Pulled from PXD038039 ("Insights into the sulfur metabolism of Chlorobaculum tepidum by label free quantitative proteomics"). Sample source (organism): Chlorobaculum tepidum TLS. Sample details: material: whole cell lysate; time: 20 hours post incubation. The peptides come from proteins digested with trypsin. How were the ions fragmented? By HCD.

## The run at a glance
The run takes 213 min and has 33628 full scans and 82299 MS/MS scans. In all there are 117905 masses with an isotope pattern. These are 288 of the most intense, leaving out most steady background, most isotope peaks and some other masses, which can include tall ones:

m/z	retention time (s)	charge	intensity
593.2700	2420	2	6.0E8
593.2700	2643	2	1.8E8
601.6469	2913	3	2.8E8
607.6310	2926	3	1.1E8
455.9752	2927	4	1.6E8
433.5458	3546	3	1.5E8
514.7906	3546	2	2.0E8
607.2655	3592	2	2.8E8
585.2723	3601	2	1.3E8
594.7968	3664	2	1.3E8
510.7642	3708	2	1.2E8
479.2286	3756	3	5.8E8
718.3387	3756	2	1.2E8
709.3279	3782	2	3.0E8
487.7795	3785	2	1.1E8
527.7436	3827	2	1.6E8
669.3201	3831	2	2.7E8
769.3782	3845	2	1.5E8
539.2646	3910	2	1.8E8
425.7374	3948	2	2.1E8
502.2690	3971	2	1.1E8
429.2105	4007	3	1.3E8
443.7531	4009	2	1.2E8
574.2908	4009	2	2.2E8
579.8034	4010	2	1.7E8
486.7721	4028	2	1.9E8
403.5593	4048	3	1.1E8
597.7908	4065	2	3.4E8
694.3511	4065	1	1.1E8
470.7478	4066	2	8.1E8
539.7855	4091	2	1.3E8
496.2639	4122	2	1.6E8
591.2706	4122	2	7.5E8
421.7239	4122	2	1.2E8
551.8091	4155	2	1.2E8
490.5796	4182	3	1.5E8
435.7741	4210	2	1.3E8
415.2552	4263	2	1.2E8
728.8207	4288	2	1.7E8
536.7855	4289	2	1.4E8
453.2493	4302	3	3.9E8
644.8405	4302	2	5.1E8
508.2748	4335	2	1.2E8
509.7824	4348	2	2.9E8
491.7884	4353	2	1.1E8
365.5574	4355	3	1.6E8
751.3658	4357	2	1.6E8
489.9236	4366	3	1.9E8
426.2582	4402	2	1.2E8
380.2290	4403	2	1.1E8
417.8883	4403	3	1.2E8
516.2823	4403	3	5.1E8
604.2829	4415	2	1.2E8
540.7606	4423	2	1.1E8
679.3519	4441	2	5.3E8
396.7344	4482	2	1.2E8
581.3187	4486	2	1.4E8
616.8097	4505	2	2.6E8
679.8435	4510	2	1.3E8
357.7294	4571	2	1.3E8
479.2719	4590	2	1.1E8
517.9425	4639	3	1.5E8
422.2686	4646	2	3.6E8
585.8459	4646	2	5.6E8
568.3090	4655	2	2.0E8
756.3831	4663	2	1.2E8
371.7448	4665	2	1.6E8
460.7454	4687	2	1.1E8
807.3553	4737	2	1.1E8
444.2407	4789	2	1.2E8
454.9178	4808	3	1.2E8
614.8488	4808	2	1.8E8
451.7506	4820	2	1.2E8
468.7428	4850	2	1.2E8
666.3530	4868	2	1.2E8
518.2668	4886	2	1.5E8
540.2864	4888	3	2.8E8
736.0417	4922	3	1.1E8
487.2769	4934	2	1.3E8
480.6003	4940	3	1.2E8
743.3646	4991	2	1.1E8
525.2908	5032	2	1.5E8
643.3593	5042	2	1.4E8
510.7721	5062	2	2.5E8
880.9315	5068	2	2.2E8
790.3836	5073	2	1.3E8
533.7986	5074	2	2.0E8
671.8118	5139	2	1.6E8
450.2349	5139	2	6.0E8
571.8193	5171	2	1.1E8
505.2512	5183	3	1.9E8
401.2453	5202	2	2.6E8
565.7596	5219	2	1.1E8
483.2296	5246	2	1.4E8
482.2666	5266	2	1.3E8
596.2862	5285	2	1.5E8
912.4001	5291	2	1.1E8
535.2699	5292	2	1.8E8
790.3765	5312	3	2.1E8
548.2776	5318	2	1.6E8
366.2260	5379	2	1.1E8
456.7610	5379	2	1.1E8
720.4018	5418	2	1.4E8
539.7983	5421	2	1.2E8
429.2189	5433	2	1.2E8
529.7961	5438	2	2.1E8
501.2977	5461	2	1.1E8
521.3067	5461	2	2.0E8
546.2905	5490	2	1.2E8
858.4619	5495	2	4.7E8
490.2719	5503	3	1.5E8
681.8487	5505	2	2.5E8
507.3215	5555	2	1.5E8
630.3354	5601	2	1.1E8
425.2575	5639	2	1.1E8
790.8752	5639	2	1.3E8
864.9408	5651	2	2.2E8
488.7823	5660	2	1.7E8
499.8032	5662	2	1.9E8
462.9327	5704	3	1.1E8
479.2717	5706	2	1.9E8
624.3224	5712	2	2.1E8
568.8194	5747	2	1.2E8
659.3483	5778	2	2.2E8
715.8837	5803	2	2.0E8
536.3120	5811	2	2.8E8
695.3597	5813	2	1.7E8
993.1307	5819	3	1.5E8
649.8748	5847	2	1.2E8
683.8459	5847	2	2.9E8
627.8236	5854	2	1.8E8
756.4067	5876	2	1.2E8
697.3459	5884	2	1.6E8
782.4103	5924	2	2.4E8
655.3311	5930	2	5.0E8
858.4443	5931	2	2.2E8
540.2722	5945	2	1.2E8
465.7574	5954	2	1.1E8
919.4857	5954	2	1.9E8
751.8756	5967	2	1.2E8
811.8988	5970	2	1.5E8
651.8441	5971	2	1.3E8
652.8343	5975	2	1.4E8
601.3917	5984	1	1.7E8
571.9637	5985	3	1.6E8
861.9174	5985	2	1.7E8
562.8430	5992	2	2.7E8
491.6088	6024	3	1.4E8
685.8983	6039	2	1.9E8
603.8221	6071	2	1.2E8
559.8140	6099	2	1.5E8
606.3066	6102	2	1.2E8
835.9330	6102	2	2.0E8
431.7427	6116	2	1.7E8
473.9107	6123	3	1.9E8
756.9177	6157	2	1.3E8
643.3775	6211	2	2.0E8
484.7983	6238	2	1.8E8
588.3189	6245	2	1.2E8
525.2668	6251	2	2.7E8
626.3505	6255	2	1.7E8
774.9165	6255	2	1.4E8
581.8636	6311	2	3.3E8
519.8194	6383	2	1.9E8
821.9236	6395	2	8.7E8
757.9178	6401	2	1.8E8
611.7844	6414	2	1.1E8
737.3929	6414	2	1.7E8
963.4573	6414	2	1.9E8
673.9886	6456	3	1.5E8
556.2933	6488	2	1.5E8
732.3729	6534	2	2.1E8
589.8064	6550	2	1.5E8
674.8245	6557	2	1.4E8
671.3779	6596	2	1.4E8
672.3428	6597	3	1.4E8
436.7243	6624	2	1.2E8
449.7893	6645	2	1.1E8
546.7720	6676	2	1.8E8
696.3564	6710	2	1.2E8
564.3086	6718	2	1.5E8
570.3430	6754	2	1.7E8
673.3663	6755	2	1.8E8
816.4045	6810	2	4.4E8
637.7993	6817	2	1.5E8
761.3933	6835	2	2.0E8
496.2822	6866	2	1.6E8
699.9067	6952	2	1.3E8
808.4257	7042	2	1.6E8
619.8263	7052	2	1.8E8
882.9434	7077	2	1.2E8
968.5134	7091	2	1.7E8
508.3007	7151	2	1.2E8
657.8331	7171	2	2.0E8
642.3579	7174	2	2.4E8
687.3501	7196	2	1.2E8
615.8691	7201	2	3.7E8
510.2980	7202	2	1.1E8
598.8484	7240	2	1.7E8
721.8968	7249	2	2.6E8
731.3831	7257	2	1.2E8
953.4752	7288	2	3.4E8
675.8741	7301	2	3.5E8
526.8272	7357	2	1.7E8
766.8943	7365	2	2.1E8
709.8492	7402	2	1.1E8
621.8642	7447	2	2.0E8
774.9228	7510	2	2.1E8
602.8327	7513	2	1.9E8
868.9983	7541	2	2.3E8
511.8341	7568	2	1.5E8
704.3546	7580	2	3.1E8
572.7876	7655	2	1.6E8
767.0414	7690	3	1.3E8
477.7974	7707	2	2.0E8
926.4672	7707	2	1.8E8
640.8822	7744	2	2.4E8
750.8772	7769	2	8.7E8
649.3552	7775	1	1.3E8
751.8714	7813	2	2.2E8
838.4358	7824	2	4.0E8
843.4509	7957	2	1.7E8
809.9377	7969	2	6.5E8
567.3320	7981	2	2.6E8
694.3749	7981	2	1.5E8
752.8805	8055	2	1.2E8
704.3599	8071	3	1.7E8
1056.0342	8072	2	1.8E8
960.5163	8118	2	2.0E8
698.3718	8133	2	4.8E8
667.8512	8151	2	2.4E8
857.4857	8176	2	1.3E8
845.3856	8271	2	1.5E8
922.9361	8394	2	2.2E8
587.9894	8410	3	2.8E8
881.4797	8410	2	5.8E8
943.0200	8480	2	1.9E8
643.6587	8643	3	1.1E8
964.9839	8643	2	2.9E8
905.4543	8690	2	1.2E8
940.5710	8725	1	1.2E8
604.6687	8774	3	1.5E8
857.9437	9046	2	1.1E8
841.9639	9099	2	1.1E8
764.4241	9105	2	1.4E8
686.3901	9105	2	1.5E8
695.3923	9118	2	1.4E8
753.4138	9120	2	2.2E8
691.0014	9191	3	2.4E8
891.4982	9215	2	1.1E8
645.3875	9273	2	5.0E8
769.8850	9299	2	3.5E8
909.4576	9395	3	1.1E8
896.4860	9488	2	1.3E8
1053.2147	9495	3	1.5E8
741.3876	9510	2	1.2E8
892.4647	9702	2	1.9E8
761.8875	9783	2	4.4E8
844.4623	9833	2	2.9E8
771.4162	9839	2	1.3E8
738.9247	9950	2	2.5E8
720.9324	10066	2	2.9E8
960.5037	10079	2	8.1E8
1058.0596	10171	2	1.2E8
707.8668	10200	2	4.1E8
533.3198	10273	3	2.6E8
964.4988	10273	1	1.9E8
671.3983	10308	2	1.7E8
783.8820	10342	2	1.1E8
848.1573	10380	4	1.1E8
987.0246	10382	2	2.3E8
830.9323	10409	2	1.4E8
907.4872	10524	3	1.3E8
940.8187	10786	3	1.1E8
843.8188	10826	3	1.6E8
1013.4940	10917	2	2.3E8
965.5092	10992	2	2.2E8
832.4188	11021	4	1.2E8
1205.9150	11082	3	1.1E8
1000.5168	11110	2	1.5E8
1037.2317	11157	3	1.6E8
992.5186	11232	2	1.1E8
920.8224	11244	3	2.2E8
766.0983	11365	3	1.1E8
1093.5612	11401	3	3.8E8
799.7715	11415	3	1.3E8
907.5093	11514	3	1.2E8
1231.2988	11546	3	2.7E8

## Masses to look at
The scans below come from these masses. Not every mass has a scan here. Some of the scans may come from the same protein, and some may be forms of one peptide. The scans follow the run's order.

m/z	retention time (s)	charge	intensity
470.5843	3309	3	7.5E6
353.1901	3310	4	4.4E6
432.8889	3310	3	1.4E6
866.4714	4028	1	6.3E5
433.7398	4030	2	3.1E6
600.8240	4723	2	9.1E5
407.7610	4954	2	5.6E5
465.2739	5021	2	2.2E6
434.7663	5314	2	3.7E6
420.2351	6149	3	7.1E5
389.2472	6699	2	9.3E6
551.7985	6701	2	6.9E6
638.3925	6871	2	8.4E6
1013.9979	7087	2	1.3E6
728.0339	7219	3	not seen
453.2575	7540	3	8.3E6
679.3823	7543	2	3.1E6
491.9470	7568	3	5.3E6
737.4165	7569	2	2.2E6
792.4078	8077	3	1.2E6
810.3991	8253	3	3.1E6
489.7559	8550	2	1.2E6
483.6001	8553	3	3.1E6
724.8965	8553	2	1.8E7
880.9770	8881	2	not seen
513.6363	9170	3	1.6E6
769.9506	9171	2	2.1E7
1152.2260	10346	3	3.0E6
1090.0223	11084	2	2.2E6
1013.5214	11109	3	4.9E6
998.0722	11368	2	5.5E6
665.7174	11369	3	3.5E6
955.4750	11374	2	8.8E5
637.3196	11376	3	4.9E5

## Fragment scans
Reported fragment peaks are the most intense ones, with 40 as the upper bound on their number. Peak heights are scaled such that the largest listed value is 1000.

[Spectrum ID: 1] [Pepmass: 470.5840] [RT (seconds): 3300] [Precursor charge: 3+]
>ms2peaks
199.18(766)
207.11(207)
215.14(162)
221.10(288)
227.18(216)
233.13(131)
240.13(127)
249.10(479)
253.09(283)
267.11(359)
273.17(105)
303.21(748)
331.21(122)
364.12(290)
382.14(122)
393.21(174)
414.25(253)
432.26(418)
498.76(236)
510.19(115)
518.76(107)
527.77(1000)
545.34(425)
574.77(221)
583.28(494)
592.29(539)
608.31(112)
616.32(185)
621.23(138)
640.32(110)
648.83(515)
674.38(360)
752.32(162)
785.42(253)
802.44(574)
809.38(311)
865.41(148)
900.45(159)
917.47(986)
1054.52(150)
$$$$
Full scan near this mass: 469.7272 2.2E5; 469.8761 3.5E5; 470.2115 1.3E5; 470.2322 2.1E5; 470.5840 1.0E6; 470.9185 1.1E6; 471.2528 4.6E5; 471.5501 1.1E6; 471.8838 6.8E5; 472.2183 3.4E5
Peptide call: LLEHDQELEKR
Confidence: secure, 99%
Competing matches: none in contention
From: Ferrous iron transport protein B (feoB-1, Q8KBP3)
Ions assigned: a2 (199.18), b2 (227.18), int(EH-18) (249.10), int(HD) (253.09), int(EH) (267.11), y4^2 (273.17), y2 (303.21), int(EHD-18) (364.12), int(EHD) (382.14), y6-17^2 (393.21), y3-18 (414.25), y3 (432.26), int(EHDQ) (510.19), y8-18^2 (518.76), y8^2 (527.77), y4 (545.34), y9-18^2 (583.28), y9^2 (592.29), b5 (608.31), y10-17^2 (640.32), y10^2 (648.83), y5 (674.38), y6-17 (785.42), y6 (802.44), b7 (865.41), y7-17 (900.45), y7 (917.47), y8 (1054.52)

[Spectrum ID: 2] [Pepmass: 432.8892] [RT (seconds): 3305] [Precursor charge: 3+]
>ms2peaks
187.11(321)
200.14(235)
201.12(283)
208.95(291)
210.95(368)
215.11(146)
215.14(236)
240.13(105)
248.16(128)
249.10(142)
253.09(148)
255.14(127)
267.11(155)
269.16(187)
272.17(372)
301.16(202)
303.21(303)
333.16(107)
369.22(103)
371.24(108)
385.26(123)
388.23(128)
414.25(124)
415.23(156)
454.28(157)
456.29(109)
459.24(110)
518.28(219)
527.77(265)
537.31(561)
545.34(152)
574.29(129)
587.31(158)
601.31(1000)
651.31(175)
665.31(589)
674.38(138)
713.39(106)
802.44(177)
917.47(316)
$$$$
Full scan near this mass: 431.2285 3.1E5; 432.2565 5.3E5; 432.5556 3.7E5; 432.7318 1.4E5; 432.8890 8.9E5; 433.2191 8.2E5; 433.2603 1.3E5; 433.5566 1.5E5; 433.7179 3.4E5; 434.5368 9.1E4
Against scan 1, this peptide measures about 113.08 Da lighter. The two peak together, so the shorter may have broken off the longer in the ion source. The peaks in common include that scan's y2, y4, y5, y6, y7 and y8^2.
Peptide call: LEHDQELEKR
Confidence: secure, 99%
Competing matches: none in contention
From: Ferrous iron transport protein B (feoB-1, Q8KBP3)
Ions assigned: a2 (215.14), y2 (303.21), y3-18 (414.25), y3-17 (415.23), y7^2 (459.24), y8^2 (527.77), y4 (545.34), y5 (674.38), y6 (802.44), y7 (917.47)

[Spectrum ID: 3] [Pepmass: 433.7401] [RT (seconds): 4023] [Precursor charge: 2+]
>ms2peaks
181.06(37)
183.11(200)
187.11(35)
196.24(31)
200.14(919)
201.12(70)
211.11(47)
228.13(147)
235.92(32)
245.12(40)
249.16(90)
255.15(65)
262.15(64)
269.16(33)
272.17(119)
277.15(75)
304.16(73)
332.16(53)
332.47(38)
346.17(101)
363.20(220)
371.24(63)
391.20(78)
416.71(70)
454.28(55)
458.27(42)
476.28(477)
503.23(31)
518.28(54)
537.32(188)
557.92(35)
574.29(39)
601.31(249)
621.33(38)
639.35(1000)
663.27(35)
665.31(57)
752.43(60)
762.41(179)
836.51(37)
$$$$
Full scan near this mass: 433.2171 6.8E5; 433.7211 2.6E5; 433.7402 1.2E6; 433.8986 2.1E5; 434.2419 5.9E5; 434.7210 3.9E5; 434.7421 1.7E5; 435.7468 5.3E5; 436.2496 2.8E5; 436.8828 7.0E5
Peptide call: NLYLTSR
Confidence: secure, 99%
Competing matches: none in contention
From: Ferrous iron transport protein B (feoB-1, Q8KBP3)
Ions assigned: a2 (200.14), b2-17 (211.11), b2 (228.13), y2-17 (245.12), int(LY-28) (249.16), y2 (262.15), int(LY) (277.15), y3-17 (346.17), y3 (363.20), b3 (391.20), y4-18 (458.27), y4 (476.28), y5-18 (621.33), y5 (639.35), y6 (752.43)

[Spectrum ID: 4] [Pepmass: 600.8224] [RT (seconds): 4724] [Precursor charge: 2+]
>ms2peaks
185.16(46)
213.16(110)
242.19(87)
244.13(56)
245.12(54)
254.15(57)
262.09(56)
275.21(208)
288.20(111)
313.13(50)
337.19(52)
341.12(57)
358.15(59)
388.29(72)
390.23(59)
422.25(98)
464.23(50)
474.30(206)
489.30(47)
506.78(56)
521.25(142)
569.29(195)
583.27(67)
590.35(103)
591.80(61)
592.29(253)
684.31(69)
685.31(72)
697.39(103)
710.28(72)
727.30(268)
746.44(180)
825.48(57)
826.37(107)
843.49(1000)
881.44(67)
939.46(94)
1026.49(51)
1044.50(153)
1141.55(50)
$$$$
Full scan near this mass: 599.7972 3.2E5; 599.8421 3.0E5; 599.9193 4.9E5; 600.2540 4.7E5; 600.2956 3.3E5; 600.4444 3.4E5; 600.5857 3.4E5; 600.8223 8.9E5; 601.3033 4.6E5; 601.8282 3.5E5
Peptide call: GNWPGVTVDKK
Confidence: secure, 99%
Competing matches: none in contention
From: Ferrous iron transport protein B (feoB-1, Q8KBP3)
Ions assigned: int(DK) (244.13), int(PGV) (254.15), y2 (275.21), b3-17 (341.12), b3 (358.15), y3 (390.23), y8^2 (422.25), y4 (489.30), y9-17^2 (506.78), int(PGVTVD) (569.29), y5 (590.35), y7 (746.44), y8-18 (825.48), y8 (843.49)

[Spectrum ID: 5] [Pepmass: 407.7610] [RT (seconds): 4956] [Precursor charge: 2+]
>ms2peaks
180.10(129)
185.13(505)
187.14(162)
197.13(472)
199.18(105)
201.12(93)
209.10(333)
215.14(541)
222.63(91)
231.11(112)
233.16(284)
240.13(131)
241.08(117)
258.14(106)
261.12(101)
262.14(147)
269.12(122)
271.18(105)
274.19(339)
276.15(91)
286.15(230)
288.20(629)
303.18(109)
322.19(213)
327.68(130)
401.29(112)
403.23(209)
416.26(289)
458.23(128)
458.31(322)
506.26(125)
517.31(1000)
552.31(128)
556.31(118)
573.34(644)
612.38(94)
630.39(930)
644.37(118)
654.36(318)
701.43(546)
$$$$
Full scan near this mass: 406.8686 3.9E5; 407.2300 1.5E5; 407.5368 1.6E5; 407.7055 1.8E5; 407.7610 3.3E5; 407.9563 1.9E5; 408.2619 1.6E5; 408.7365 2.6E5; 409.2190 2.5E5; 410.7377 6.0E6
Peptide call: LAITIQR
Confidence: secure, 99%
Competing matches: none in contention
From: histidine kinase (CT1358, Q8KCQ5)
Ions assigned: b2 (185.13), y2-17 (286.15), y2 (303.18), y3 (416.26), y4 (517.31), y5-18 (612.38), y5 (630.39), y6 (701.43)

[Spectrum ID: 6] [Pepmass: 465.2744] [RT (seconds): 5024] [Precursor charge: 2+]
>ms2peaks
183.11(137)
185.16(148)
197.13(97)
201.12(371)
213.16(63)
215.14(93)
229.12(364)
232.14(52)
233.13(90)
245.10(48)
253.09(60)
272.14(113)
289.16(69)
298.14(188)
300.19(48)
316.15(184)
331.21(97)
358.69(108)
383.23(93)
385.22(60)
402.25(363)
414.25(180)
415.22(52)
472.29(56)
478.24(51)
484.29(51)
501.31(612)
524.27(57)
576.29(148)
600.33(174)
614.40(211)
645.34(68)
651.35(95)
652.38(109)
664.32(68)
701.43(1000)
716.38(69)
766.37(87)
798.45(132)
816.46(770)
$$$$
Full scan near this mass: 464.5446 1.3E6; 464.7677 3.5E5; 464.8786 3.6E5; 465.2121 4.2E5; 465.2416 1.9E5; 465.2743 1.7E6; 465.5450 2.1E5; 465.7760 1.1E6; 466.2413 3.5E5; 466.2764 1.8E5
Peptide call: IDSLVLNR
Confidence: secure, 99%
Competing matches: none in contention
From: Ferrous iron transport protein B (feoB-1, Q8KBP3)
Ions assigned: int(LV-28) (185.16), a2 (201.12), int(LV) (213.16), b2 (229.12), y2-17 (272.14), y2 (289.16), b3-18 (298.14), int(SLV) (300.19), b3 (316.15), y3-17 (385.22), y3 (402.25), int(DSLV) (415.22), y4-17 (484.29), y4 (501.31), y5 (614.40), y6 (701.43), y7-18 (798.45), y7 (816.46)

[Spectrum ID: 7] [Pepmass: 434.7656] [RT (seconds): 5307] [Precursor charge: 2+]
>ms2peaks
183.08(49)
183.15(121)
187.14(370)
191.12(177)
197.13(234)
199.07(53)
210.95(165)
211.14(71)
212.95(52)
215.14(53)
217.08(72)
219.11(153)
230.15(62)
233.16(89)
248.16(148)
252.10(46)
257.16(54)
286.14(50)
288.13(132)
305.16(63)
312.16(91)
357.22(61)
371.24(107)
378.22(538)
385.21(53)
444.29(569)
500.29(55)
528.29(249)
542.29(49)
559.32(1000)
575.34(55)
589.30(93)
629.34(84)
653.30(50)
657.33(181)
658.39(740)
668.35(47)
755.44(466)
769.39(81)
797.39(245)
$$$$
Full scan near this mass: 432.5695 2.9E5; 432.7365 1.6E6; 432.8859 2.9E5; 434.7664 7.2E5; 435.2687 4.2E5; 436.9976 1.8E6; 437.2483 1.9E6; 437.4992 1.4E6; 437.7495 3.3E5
Peptide call: IPVDGLVR
Confidence: secure, 99%
Competing matches: none in contention
From: Phosphatidylserine decarboxylase proenzyme (psd, Q93SU4)
Ions assigned: a2 (183.15), int(PV) (197.13), b2 (211.14), y2-17 (257.16), int(DGL) (286.14), int(PVD) (312.16), y7^2 (378.22), int(VDGL) (385.21), y4 (444.29), y5-17 (542.29), y5 (559.32), y6 (658.39), y7 (755.44)

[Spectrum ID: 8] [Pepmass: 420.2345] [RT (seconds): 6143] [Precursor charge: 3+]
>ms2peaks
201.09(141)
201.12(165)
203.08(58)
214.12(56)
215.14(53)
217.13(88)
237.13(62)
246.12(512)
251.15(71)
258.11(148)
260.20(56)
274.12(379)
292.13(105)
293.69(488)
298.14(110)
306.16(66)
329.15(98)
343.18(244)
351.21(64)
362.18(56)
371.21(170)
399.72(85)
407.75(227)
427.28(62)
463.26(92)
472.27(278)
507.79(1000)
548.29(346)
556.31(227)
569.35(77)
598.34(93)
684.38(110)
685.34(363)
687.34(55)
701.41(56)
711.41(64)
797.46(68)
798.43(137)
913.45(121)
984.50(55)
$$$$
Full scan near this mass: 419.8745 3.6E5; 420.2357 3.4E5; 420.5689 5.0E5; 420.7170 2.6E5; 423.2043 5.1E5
Peptide call: FPAELDAAIRR
Confidence: secure, 99%
Competing matches: none in contention
From: Ferrous iron transport protein B (feoB-1, Q8KBP3)
Ions assigned: int(AE) (201.09), a2 (217.13), int(DAA) (258.11), y5^2 (293.69), int(PAE) (298.14), y6^2 (351.21), y10^3 (371.21), y7^2 (407.75), y3-17 (427.28), y8-18^2 (463.26), y8^2 (472.27), y9^2 (507.79), y10^2 (556.31), y5-17 (569.35), y6-17 (684.38), y6 (701.41), y7-17 (797.46)
Likely interfering peptide: MAAADLHELMR, 3+, precursor 419.87. Ions: b2 (203.08), y2 (306.16), y4 (548.29), y5 (685.34), y6 (798.43), y7 (913.45)

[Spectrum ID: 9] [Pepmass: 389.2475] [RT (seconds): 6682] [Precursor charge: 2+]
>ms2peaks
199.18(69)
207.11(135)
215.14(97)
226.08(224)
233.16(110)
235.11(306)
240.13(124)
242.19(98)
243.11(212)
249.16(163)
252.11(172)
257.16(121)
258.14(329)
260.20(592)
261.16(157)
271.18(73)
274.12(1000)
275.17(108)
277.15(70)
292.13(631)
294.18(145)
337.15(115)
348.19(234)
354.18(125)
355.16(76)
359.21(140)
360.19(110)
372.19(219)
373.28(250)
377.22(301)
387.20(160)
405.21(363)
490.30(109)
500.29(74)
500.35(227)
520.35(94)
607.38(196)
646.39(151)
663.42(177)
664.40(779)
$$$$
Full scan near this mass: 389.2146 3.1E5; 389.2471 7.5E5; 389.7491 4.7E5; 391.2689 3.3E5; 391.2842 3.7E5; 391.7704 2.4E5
Peptide call: LGSFLLK
Confidence: secure, 99%
Competing matches: none in contention
From: Ferrous iron transport protein B (feoB-1, Q8KBP3)
Ions assigned: b3-18 (240.13), y2-18 (242.19), b3 (258.14), y2 (260.20), int(GSF-18) (274.12), int(GSF) (292.13), int(SFL) (348.19), y3 (373.28), a4 (377.22), b4-18 (387.20), b4 (405.21), b5-18 (500.29), y4 (520.35), y5 (607.38), y6-18 (646.39), y6 (664.40)

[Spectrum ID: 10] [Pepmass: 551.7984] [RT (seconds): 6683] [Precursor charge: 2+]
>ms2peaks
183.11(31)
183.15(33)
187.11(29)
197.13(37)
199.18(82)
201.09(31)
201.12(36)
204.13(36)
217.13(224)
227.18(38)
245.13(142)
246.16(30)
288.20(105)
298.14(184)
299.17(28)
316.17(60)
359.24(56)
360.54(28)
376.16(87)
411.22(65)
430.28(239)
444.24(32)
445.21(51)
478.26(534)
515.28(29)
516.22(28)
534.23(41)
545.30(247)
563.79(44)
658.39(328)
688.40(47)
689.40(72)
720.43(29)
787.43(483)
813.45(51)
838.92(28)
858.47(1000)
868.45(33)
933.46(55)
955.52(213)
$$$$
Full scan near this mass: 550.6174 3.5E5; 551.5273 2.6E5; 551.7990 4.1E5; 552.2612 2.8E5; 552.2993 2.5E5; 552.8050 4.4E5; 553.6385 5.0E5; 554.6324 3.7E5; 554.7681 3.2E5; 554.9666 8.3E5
Peptide call: FPAELDAAIR
Confidence: secure, 99%
Competing matches: none in contention
From: Ferrous iron transport protein B (feoB-1, Q8KBP3)
Ions assigned: int(AE) (201.09), a2 (217.13), b2 (245.13), y2 (288.20), int(PAE) (298.14), b3 (316.17), y3 (359.24), int(PAEL) (411.22), y4 (430.28), b4 (445.21), y9^2 (478.26), y5 (545.30), y6 (658.39), y7 (787.43), y8 (858.47), y9 (955.52)

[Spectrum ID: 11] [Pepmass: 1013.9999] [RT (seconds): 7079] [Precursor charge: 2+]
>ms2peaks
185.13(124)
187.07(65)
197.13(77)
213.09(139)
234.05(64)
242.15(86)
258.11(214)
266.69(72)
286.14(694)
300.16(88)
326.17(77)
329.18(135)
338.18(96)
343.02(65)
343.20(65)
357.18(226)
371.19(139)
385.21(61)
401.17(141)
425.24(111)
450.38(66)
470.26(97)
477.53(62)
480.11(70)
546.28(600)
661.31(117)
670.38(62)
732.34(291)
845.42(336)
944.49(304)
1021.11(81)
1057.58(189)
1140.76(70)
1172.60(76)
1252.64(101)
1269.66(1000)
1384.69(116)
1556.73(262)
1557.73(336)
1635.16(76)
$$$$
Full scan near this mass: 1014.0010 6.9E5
Peptide call: VADALGDDPDIVIADAHYR selected as M+1
Confidence: secure, 99%
Competing matches: none in contention
From: Ferrous iron transport protein B (feoB-1, Q8KBP3)
Ions assigned: int(AL) (185.13), int(AD) (187.07), int(DP) (213.09), int(ALG) (242.15), int(ADA) (258.11), b3 (286.14), int(DAL) (300.16), int(PDI) (326.17), a4 (329.18), y2 (338.18), b4 (357.18), int(ADAL) (371.19), int(LGDD) (401.17), int(PDIV) (425.24), b5 (470.26), y4 (546.28), y5 (661.31), y6 (732.34), y7 (845.42), y8 (944.49), y9 (1057.58), y10 (1172.60), y11-17 (1252.64), y11 (1269.66), y12 (1384.69), y14 (1556.73), y14 M+1 (1557.73)

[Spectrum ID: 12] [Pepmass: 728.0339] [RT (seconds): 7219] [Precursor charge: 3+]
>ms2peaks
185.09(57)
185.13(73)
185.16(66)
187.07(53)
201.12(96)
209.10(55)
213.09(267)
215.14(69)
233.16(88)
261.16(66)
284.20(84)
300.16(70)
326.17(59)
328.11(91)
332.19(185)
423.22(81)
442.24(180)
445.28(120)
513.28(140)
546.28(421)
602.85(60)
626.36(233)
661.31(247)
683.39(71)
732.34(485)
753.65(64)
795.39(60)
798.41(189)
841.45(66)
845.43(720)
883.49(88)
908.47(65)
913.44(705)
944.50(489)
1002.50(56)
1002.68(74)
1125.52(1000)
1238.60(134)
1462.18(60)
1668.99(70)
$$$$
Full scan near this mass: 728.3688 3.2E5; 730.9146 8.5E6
Peptide call: RVADALGDDPDIVIADAHYR
Confidence: secure, 99%
Competing matches: none in contention
From: Ferrous iron transport protein B (feoB-1, Q8KBP3)
Ions assigned: int(DP-28) (185.09), int(AL) (185.13), int(AD) (187.07), int(AH) (209.10), int(DP) (213.09), int(VIA) (284.20), int(DAL) (300.16), int(PDI) (326.17), int(DDP) (328.11), y7^2 (423.22), b4 (442.24), b5 (513.28), y4 (546.28), b6 (626.36), y5 (661.31), b7 (683.39), y6 (732.34), b8 (798.41), y7 (845.43), b9 (913.44), y8 (944.50), b11 (1125.52), b12 (1238.60)

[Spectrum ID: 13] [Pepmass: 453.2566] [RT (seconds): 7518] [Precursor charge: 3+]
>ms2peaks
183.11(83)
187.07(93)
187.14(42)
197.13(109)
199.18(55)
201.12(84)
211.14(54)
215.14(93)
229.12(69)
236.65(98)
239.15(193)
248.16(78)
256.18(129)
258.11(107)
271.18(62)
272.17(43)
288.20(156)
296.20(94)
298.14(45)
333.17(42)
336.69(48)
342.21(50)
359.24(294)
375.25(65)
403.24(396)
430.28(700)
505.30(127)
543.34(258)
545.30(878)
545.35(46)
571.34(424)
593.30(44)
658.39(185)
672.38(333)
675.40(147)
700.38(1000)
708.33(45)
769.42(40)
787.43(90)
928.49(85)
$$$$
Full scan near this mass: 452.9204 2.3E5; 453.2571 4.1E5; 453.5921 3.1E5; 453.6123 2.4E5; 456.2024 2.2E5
Relative to scan 10, the neutral mass is about 255.17 Da heavier. The peaks in common include that scan's y2, y3, y4, y5, y6 and y7. Moved by the same mass: scan 10's b3 to 571.34 (b5 here), b4 to 700.38 (b6 here).
Peptide call: VRFPAELDAAIR
Confidence: secure, 99%
Competing matches: none in contention
From: Ferrous iron transport protein B (feoB-1, Q8KBP3)
Ions assigned: int(DA) (187.07), int(LD-28) (201.12), int(LD) (229.12), b2-17 (239.15), b2 (256.18), int(DAA) (258.11), y2-17 (271.18), y2 (288.20), int(PAE) (298.14), y3-17 (342.21), y3 (359.24), a3 (375.25), b3 (403.24), y4 (430.28), a5 (543.34), y5 (545.30), b5 (571.34), y6 (658.39), a6 (672.38), b6 (700.38), y7-18 (769.42), y7 (787.43), b8 (928.49)

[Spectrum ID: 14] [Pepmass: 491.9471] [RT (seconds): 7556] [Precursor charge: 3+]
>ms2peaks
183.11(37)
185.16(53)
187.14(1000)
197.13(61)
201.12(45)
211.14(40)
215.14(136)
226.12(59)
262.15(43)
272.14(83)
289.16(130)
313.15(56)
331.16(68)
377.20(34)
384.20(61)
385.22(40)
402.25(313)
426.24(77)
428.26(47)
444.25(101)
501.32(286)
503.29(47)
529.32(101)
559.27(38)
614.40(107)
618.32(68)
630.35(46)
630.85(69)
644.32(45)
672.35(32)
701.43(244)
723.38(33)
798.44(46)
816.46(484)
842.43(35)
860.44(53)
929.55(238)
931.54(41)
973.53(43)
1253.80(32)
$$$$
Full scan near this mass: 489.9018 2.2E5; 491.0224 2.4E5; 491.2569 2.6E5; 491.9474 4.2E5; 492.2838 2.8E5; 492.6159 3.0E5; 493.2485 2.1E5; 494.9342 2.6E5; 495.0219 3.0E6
Against scan 6, this peptide measures about 544.29 Da heavier. Shared peaks include that scan's y2, y3, y4, y5, y6 and y7. Moved by the same mass: that scan's b3 to 860.44 (b8 here).
Peptide call: TLSDKIDSLVLNR
Confidence: secure, 99%
Competing matches: none in contention
From: Ferrous iron transport protein B (feoB-1, Q8KBP3)
Ions assigned: int(LS-18) (183.11), a2 (187.14), b2-18 (197.13), int(LS) (201.12), b2 (215.14), y2-17 (272.14), y2 (289.16), int(SDK-18) (313.15), int(SDK) (331.16), y3-17 (385.22), y3 (402.25), int(LSDK) (444.25), y4 (501.32), y9^2 (529.32), y5 (614.40), y11^2 (630.35), y11^2 M+1 (630.85), y6 (701.43), y7 (816.46), b8-18 (842.43), b8 (860.44), y8 (929.55), b9 (973.53)

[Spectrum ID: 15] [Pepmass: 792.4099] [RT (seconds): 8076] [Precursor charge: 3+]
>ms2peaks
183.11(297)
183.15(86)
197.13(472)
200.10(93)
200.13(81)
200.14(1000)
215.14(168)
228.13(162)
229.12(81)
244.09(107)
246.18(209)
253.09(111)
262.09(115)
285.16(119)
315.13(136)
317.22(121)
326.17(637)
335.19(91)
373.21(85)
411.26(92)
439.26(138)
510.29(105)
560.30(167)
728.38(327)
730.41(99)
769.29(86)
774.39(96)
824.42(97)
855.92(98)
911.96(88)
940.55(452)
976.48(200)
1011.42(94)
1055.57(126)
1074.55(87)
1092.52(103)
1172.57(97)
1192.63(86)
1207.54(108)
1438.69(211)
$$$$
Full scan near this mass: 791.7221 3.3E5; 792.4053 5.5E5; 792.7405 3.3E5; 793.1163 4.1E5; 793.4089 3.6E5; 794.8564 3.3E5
Peptide call: unidentified
Several fragments fit a peptide of similar m/z: NLPVEIAQADMHDPIAVNEAVK, 3+, precursor 792.07. Ions: b2 (228.13), y2 (246.18), y3 (317.22), y5 (560.30), y7 (730.41), y9 (940.55), y10 (1055.57), y11 (1192.63), y13 (1438.69)

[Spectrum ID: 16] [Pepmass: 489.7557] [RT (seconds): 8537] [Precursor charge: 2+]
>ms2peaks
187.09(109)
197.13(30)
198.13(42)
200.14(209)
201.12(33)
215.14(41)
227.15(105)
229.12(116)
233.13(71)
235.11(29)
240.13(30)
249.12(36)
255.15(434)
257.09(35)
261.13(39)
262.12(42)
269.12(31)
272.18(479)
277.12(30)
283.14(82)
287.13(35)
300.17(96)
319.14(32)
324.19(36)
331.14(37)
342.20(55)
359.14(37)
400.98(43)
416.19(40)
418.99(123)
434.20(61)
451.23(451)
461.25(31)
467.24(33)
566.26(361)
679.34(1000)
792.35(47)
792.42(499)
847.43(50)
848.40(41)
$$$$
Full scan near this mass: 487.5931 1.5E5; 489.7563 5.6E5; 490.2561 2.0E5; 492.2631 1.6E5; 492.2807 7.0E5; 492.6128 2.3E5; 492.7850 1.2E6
Peptide call: WLLDFER
Confidence: secure, 99%
Competing matches: none in contention
From: Methylated-DNA--protein-cysteine methyltransferase (ogt, Q8KCW8)
Ions assigned: int(LD-28) (201.12), int(LD) (229.12), int(FE-28) (249.12), a2 (272.18), int(FE) (277.12), y2-17 (287.13), b2 (300.17), int(LLD) (342.20), y3-17 (434.20), y3 (451.23), y4 (566.26), y5 (679.34), y6 (792.42)

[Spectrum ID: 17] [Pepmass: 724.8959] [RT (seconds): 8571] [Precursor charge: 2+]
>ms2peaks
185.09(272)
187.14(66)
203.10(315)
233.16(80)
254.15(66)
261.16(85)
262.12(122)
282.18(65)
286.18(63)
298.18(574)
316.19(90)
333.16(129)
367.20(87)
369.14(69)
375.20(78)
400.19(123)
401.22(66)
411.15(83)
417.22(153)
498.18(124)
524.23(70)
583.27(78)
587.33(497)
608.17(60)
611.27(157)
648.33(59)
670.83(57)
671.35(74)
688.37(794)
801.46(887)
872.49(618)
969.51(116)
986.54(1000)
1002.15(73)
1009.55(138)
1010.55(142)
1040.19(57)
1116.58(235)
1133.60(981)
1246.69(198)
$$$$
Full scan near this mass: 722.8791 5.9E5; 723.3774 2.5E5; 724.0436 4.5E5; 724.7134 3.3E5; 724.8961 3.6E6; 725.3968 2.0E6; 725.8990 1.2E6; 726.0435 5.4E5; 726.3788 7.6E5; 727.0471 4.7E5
Peptide call: TTIFNALTGLNQR
Confidence: secure, 99%
Competing matches: none in contention
From: Ferrous iron transport protein B (feoB-1, Q8KBP3)
Ions assigned: b2-18 (185.09), b2 (203.10), int(IF-28) (233.16), int(IF) (261.16), int(FN) (262.12), int(ALT) (286.18), b3-18 (298.18), b3 (316.19), int(FNA) (333.16), int(IFN) (375.20), y3-17 (400.19), y3 (417.22), y5 (587.33), b6 (648.33), y6-17 (671.35), y6 (688.37), y7 (801.46), y8 (872.49), y9-17 (969.51), y9 (986.54), y10-17 (1116.58), y10 (1133.60), y11 (1246.69)

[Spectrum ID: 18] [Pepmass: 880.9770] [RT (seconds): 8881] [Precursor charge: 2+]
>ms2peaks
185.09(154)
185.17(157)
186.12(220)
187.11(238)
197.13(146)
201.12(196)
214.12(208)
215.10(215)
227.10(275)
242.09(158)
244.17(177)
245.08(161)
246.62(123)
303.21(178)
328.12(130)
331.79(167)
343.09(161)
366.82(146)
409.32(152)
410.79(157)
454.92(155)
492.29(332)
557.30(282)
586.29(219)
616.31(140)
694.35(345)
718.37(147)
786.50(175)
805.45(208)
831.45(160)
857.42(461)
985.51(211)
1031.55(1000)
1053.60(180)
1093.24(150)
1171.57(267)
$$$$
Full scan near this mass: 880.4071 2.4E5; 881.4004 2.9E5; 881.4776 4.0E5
Peptide call: NVLM(ox)AAIPEAYVPSIR selected as M+1
Confidence: uncertain, 60%
Competing matches: none in contention
From: histidine kinase (CT1358, Q8KCQ5), if the peptide is right
Ions assigned: a2 (186.12), b2 (214.12), b6 (616.31), y7 (805.45), y9 (1031.55), b11-18 (1171.57)

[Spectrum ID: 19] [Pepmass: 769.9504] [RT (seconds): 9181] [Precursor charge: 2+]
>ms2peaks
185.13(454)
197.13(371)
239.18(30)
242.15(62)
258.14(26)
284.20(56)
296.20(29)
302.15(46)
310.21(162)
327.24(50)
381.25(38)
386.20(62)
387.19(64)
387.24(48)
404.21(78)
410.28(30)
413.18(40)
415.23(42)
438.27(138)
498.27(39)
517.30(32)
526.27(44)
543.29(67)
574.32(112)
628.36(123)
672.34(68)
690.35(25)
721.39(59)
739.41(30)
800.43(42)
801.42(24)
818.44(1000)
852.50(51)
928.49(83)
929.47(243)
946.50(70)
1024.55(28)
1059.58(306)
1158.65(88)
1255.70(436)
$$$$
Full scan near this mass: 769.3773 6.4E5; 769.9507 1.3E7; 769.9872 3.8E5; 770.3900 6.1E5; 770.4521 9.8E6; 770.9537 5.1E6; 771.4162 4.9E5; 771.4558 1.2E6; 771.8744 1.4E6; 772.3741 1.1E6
Peptide call: AIVPVLQPFGIQEK
Confidence: secure, 99%
Competing matches: none in contention
From: Ferrous iron transport protein B (feoB-1, Q8KBP3)
Ions assigned: b2 (185.13), int(VP) (197.13), int(LQ) (242.15), y2-18 (258.14), b3 (284.20), int(VPV) (296.20), int(PFG) (302.15), int(IVP) (310.21), b4 (381.25), y3-18 (386.20), y3-17 (387.19), y3 (404.21), int(PFGI) (415.23), int(PVLQ) (438.27), y4 (517.30), int(PFGIQ) (543.29), y5 (574.32), y11^2 (628.36), int(PFGIQE) (672.34), y6 (721.39), y7-18 (800.43), y7-17 (801.42), y7 (818.44), y8-18 (928.49), y8-17 (929.47), y8 (946.50), y9 (1059.58), y10 (1158.65), y11 (1255.70)

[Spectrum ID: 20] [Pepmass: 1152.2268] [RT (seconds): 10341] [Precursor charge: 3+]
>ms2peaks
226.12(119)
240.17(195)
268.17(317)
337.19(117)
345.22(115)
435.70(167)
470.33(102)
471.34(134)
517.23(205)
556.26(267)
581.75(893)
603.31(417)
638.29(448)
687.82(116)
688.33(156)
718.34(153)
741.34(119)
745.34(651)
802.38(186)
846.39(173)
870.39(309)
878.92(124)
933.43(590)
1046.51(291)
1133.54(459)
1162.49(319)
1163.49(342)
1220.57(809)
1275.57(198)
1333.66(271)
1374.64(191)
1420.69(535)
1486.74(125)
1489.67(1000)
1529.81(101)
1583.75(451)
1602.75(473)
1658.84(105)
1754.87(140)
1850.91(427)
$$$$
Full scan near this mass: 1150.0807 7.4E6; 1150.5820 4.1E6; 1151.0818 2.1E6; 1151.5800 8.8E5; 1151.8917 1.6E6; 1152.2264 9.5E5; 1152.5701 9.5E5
Peptide call: FRHDGQEYELVDLPGIYSLSSLSQDEEVAR selected as M+2
Confidence: secure, 99%
Competing matches: none in contention
From: Ferrous iron transport protein B (feoB-1, Q8KBP3)
Ions assigned: int(LPG) (268.17), y3 (345.22), b7^2 (435.70), b8^2 (517.23), b4 (556.26), b9^2 (581.75), y5 (603.31), b10^2 (638.29), b11^2 (687.82), b11^2 M+1 (688.33), y6 (718.34), b6 (741.34), b12^2 (745.34), y7 (846.39), b7 (870.39), b15^2 (878.92), y8 (933.43), y9 (1046.51), y10 (1133.54), b9 (1162.49), b9 M+1 (1163.49), y11 (1220.57), b10 (1275.57), y12 (1333.66), b11 (1374.64), y13 (1420.69), b12 (1489.67), y14 (1583.75), b13 (1602.75), y17 (1850.91)

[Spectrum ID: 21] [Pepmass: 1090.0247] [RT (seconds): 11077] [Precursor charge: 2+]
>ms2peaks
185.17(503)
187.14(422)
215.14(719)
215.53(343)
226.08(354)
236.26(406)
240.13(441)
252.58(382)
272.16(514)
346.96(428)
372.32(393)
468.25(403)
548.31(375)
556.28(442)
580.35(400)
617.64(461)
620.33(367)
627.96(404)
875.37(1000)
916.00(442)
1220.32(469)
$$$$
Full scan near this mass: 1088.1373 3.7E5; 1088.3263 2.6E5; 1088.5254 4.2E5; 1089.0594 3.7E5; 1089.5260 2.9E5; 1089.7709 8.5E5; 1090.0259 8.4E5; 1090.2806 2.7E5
Peptide call: unassigned

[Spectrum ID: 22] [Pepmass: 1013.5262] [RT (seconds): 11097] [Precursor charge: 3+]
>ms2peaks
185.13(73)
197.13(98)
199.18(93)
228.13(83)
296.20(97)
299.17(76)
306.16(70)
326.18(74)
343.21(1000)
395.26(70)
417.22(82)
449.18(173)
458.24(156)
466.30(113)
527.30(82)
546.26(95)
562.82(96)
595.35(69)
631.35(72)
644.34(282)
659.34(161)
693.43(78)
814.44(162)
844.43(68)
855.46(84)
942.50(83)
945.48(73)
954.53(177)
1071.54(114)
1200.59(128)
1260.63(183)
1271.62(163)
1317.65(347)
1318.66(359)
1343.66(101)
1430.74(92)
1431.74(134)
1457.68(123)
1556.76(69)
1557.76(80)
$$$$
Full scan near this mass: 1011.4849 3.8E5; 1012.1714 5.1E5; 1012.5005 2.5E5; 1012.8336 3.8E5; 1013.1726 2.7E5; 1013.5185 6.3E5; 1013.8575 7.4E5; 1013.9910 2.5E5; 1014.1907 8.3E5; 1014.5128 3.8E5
Peptide call: LLEM(ox)GVPVVVALNMVDAAEEQGISVDPAR
Confidence: probable, 90%
Competing matches: none in contention
From: Ferrous iron transport protein B (feoB-1, Q8KBP3)
Ions assigned: int(AL) (185.13), int(VP) (197.13), a2 (199.18), int(LN) (228.13), int(VPV) (296.20), int(ALN) (299.17), y3-17 (326.18), y3 (343.21), int(VPVV) (395.26), y4 (458.24), int(PVVVA) (466.30), b6-64 (595.35), a6 (631.35), y6 (644.34), b6 (659.34), y8 (814.44), b8 (855.46), y9 (942.50), b9 (954.53), y10 (1071.54), y11 (1200.59), y12 (1271.62), y14 (1457.68), y15 (1556.76), y15 M+1 (1557.76)
Likely interfering peptide: DFWFIGPAFTALNEGGQR, 2+, precursor 1013.49. Ions: y4 (417.22), b3 (449.18), y5 (546.26), y8 (844.43), y9 (945.48), y12 (1260.63), y13 (1317.65), y14 (1430.74)

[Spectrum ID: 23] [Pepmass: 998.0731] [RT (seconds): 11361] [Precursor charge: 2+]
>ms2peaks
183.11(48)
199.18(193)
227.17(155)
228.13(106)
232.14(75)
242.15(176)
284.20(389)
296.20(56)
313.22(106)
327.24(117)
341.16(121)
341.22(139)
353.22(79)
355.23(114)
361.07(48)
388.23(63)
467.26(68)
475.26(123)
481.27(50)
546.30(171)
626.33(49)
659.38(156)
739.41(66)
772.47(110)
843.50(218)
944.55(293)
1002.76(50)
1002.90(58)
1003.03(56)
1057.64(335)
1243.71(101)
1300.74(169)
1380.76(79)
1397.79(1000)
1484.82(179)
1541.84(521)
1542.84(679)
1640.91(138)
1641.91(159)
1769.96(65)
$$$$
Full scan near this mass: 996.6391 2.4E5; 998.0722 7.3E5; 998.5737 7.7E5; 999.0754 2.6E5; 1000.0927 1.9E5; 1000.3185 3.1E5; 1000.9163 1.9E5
Peptide call: LLGAVGSPGWLTALLASGVGR
Confidence: secure, 99%
Competing matches: none in contention
From: Ferrous iron transport protein B (feoB-1, Q8KBP3)
Ions assigned: a2 (199.18), b2 (227.17), int(GAV) (228.13), y2 (232.14), int(LGA) (242.15), b3 (284.20), a4 (327.24), int(PGW) (341.16), int(LGAV) (341.22), b4 (355.23), y4 (388.23), y5 (475.26), y6 (546.30), int(PGWLTA) (626.33), y7 (659.38), y8 (772.47), y9 (843.50), y10 (944.55), y11 (1057.64), y12 (1243.71), y13 (1300.74), y14-17 (1380.76), y14 (1397.79), y15 (1484.82), y16 (1541.84), y16 M+1 (1542.84), y17 (1640.91), y17 M+1 (1641.91)

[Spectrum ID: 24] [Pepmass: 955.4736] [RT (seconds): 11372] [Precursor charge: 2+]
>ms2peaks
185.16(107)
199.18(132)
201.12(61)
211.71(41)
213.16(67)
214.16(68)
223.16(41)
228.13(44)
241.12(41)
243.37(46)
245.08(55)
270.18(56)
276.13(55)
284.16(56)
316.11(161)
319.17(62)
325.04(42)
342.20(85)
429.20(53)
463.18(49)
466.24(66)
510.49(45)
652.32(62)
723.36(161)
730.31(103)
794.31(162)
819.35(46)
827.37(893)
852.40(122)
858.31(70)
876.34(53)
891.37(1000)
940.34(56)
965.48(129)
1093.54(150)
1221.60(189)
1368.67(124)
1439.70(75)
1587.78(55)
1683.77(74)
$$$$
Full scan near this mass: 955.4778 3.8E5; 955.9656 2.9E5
Peptide call: LIDEAFQQLEAWFSGR
Confidence: secure, 99%
Competing matches: none in contention
From: Methylated-DNA--protein-cysteine methyltransferase (ogt, Q8KCW8)
Ions assigned: a2 (199.18), int(DEA) (316.11), y3 (319.17), b3 (342.20), int(IDEA) (429.20), int(DEAF) (463.18), y4 (466.24), y5 (652.32), y6 (723.36), y7 (852.40), y8 (965.48), y9 (1093.54), y10 (1221.60), y11 (1368.67), y12 (1439.70), y14 (1683.77)

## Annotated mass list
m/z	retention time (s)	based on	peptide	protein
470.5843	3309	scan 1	LLEHDQELEKR	feoB-1
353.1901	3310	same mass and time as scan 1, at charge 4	LLEHDQELEKR	feoB-1
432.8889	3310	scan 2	LEHDQELEKR	feoB-1
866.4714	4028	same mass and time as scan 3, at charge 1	NLYLTSR	feoB-1
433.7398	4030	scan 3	NLYLTSR	feoB-1
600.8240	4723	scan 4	GNWPGVTVDKK	feoB-1
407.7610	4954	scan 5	LAITIQR	histidine kinase (Q8KCQ5)
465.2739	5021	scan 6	IDSLVLNR	feoB-1
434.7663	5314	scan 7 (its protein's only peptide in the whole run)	IPVDGLVR	psd (rests on one peptide)
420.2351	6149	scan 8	FPAELDAAIRR	feoB-1
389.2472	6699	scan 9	LGSFLLK	feoB-1
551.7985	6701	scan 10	FPAELDAAIR	feoB-1
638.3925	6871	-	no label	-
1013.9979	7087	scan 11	VADALGDDPDIVIADAHYR selected as M+1	feoB-1
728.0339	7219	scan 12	RVADALGDDPDIVIADAHYR	feoB-1
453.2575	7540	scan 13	VRFPAELDAAIR	feoB-1
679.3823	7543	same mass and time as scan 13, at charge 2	VRFPAELDAAIR	feoB-1
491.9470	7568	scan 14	TLSDKIDSLVLNR	feoB-1
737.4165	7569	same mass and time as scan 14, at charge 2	TLSDKIDSLVLNR	feoB-1
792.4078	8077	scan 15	no label	-
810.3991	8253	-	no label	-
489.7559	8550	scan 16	WLLDFER	ogt
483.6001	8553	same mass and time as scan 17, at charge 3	TTIFNALTGLNQR	feoB-1
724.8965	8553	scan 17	TTIFNALTGLNQR	feoB-1
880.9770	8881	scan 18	NVLM(ox)AAIPEAYVPSIR selected as M+1 (uncertain)	histidine kinase (Q8KCQ5), if the peptide is right
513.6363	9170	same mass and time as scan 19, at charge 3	AIVPVLQPFGIQEK	feoB-1
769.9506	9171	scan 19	AIVPVLQPFGIQEK	feoB-1
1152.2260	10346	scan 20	FRHDGQEYELVDLPGIYSLSSLSQDEEVAR selected as M+2	feoB-1
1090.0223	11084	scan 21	no label	-
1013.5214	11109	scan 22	LLEM(ox)GVPVVVALNMVDAAEEQGISVDPAR	feoB-1
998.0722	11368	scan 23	LLGAVGSPGWLTALLASGVGR	feoB-1
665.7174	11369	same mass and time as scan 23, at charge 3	LLGAVGSPGWLTALLASGVGR	feoB-1
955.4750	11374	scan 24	LIDEAFQQLEAWFSGR	ogt
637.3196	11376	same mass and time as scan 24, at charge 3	LIDEAFQQLEAWFSGR	ogt

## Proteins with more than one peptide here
- Scans 1, 2, 3, 4, 6, 8, 9, 10, 11, 12, 13, 14, 17, 19, 20, 22 and 23: 17 peptides of Ferrous iron transport protein B (feoB-1, Q8KBP3). These scans cover residues 34-46, 48-58, 62-91, 114-149, 192-204, 227-237, 252-271, 290-302, 346-366, 529-535 and 575-588 of its 791 residues.
- Scans 16 and 24: 2 peptides of Methylated-DNA--protein-cysteine methyltransferase (ogt, Q8KCW8). These scans cover residues 53-68 and 155-161 of its 165 residues.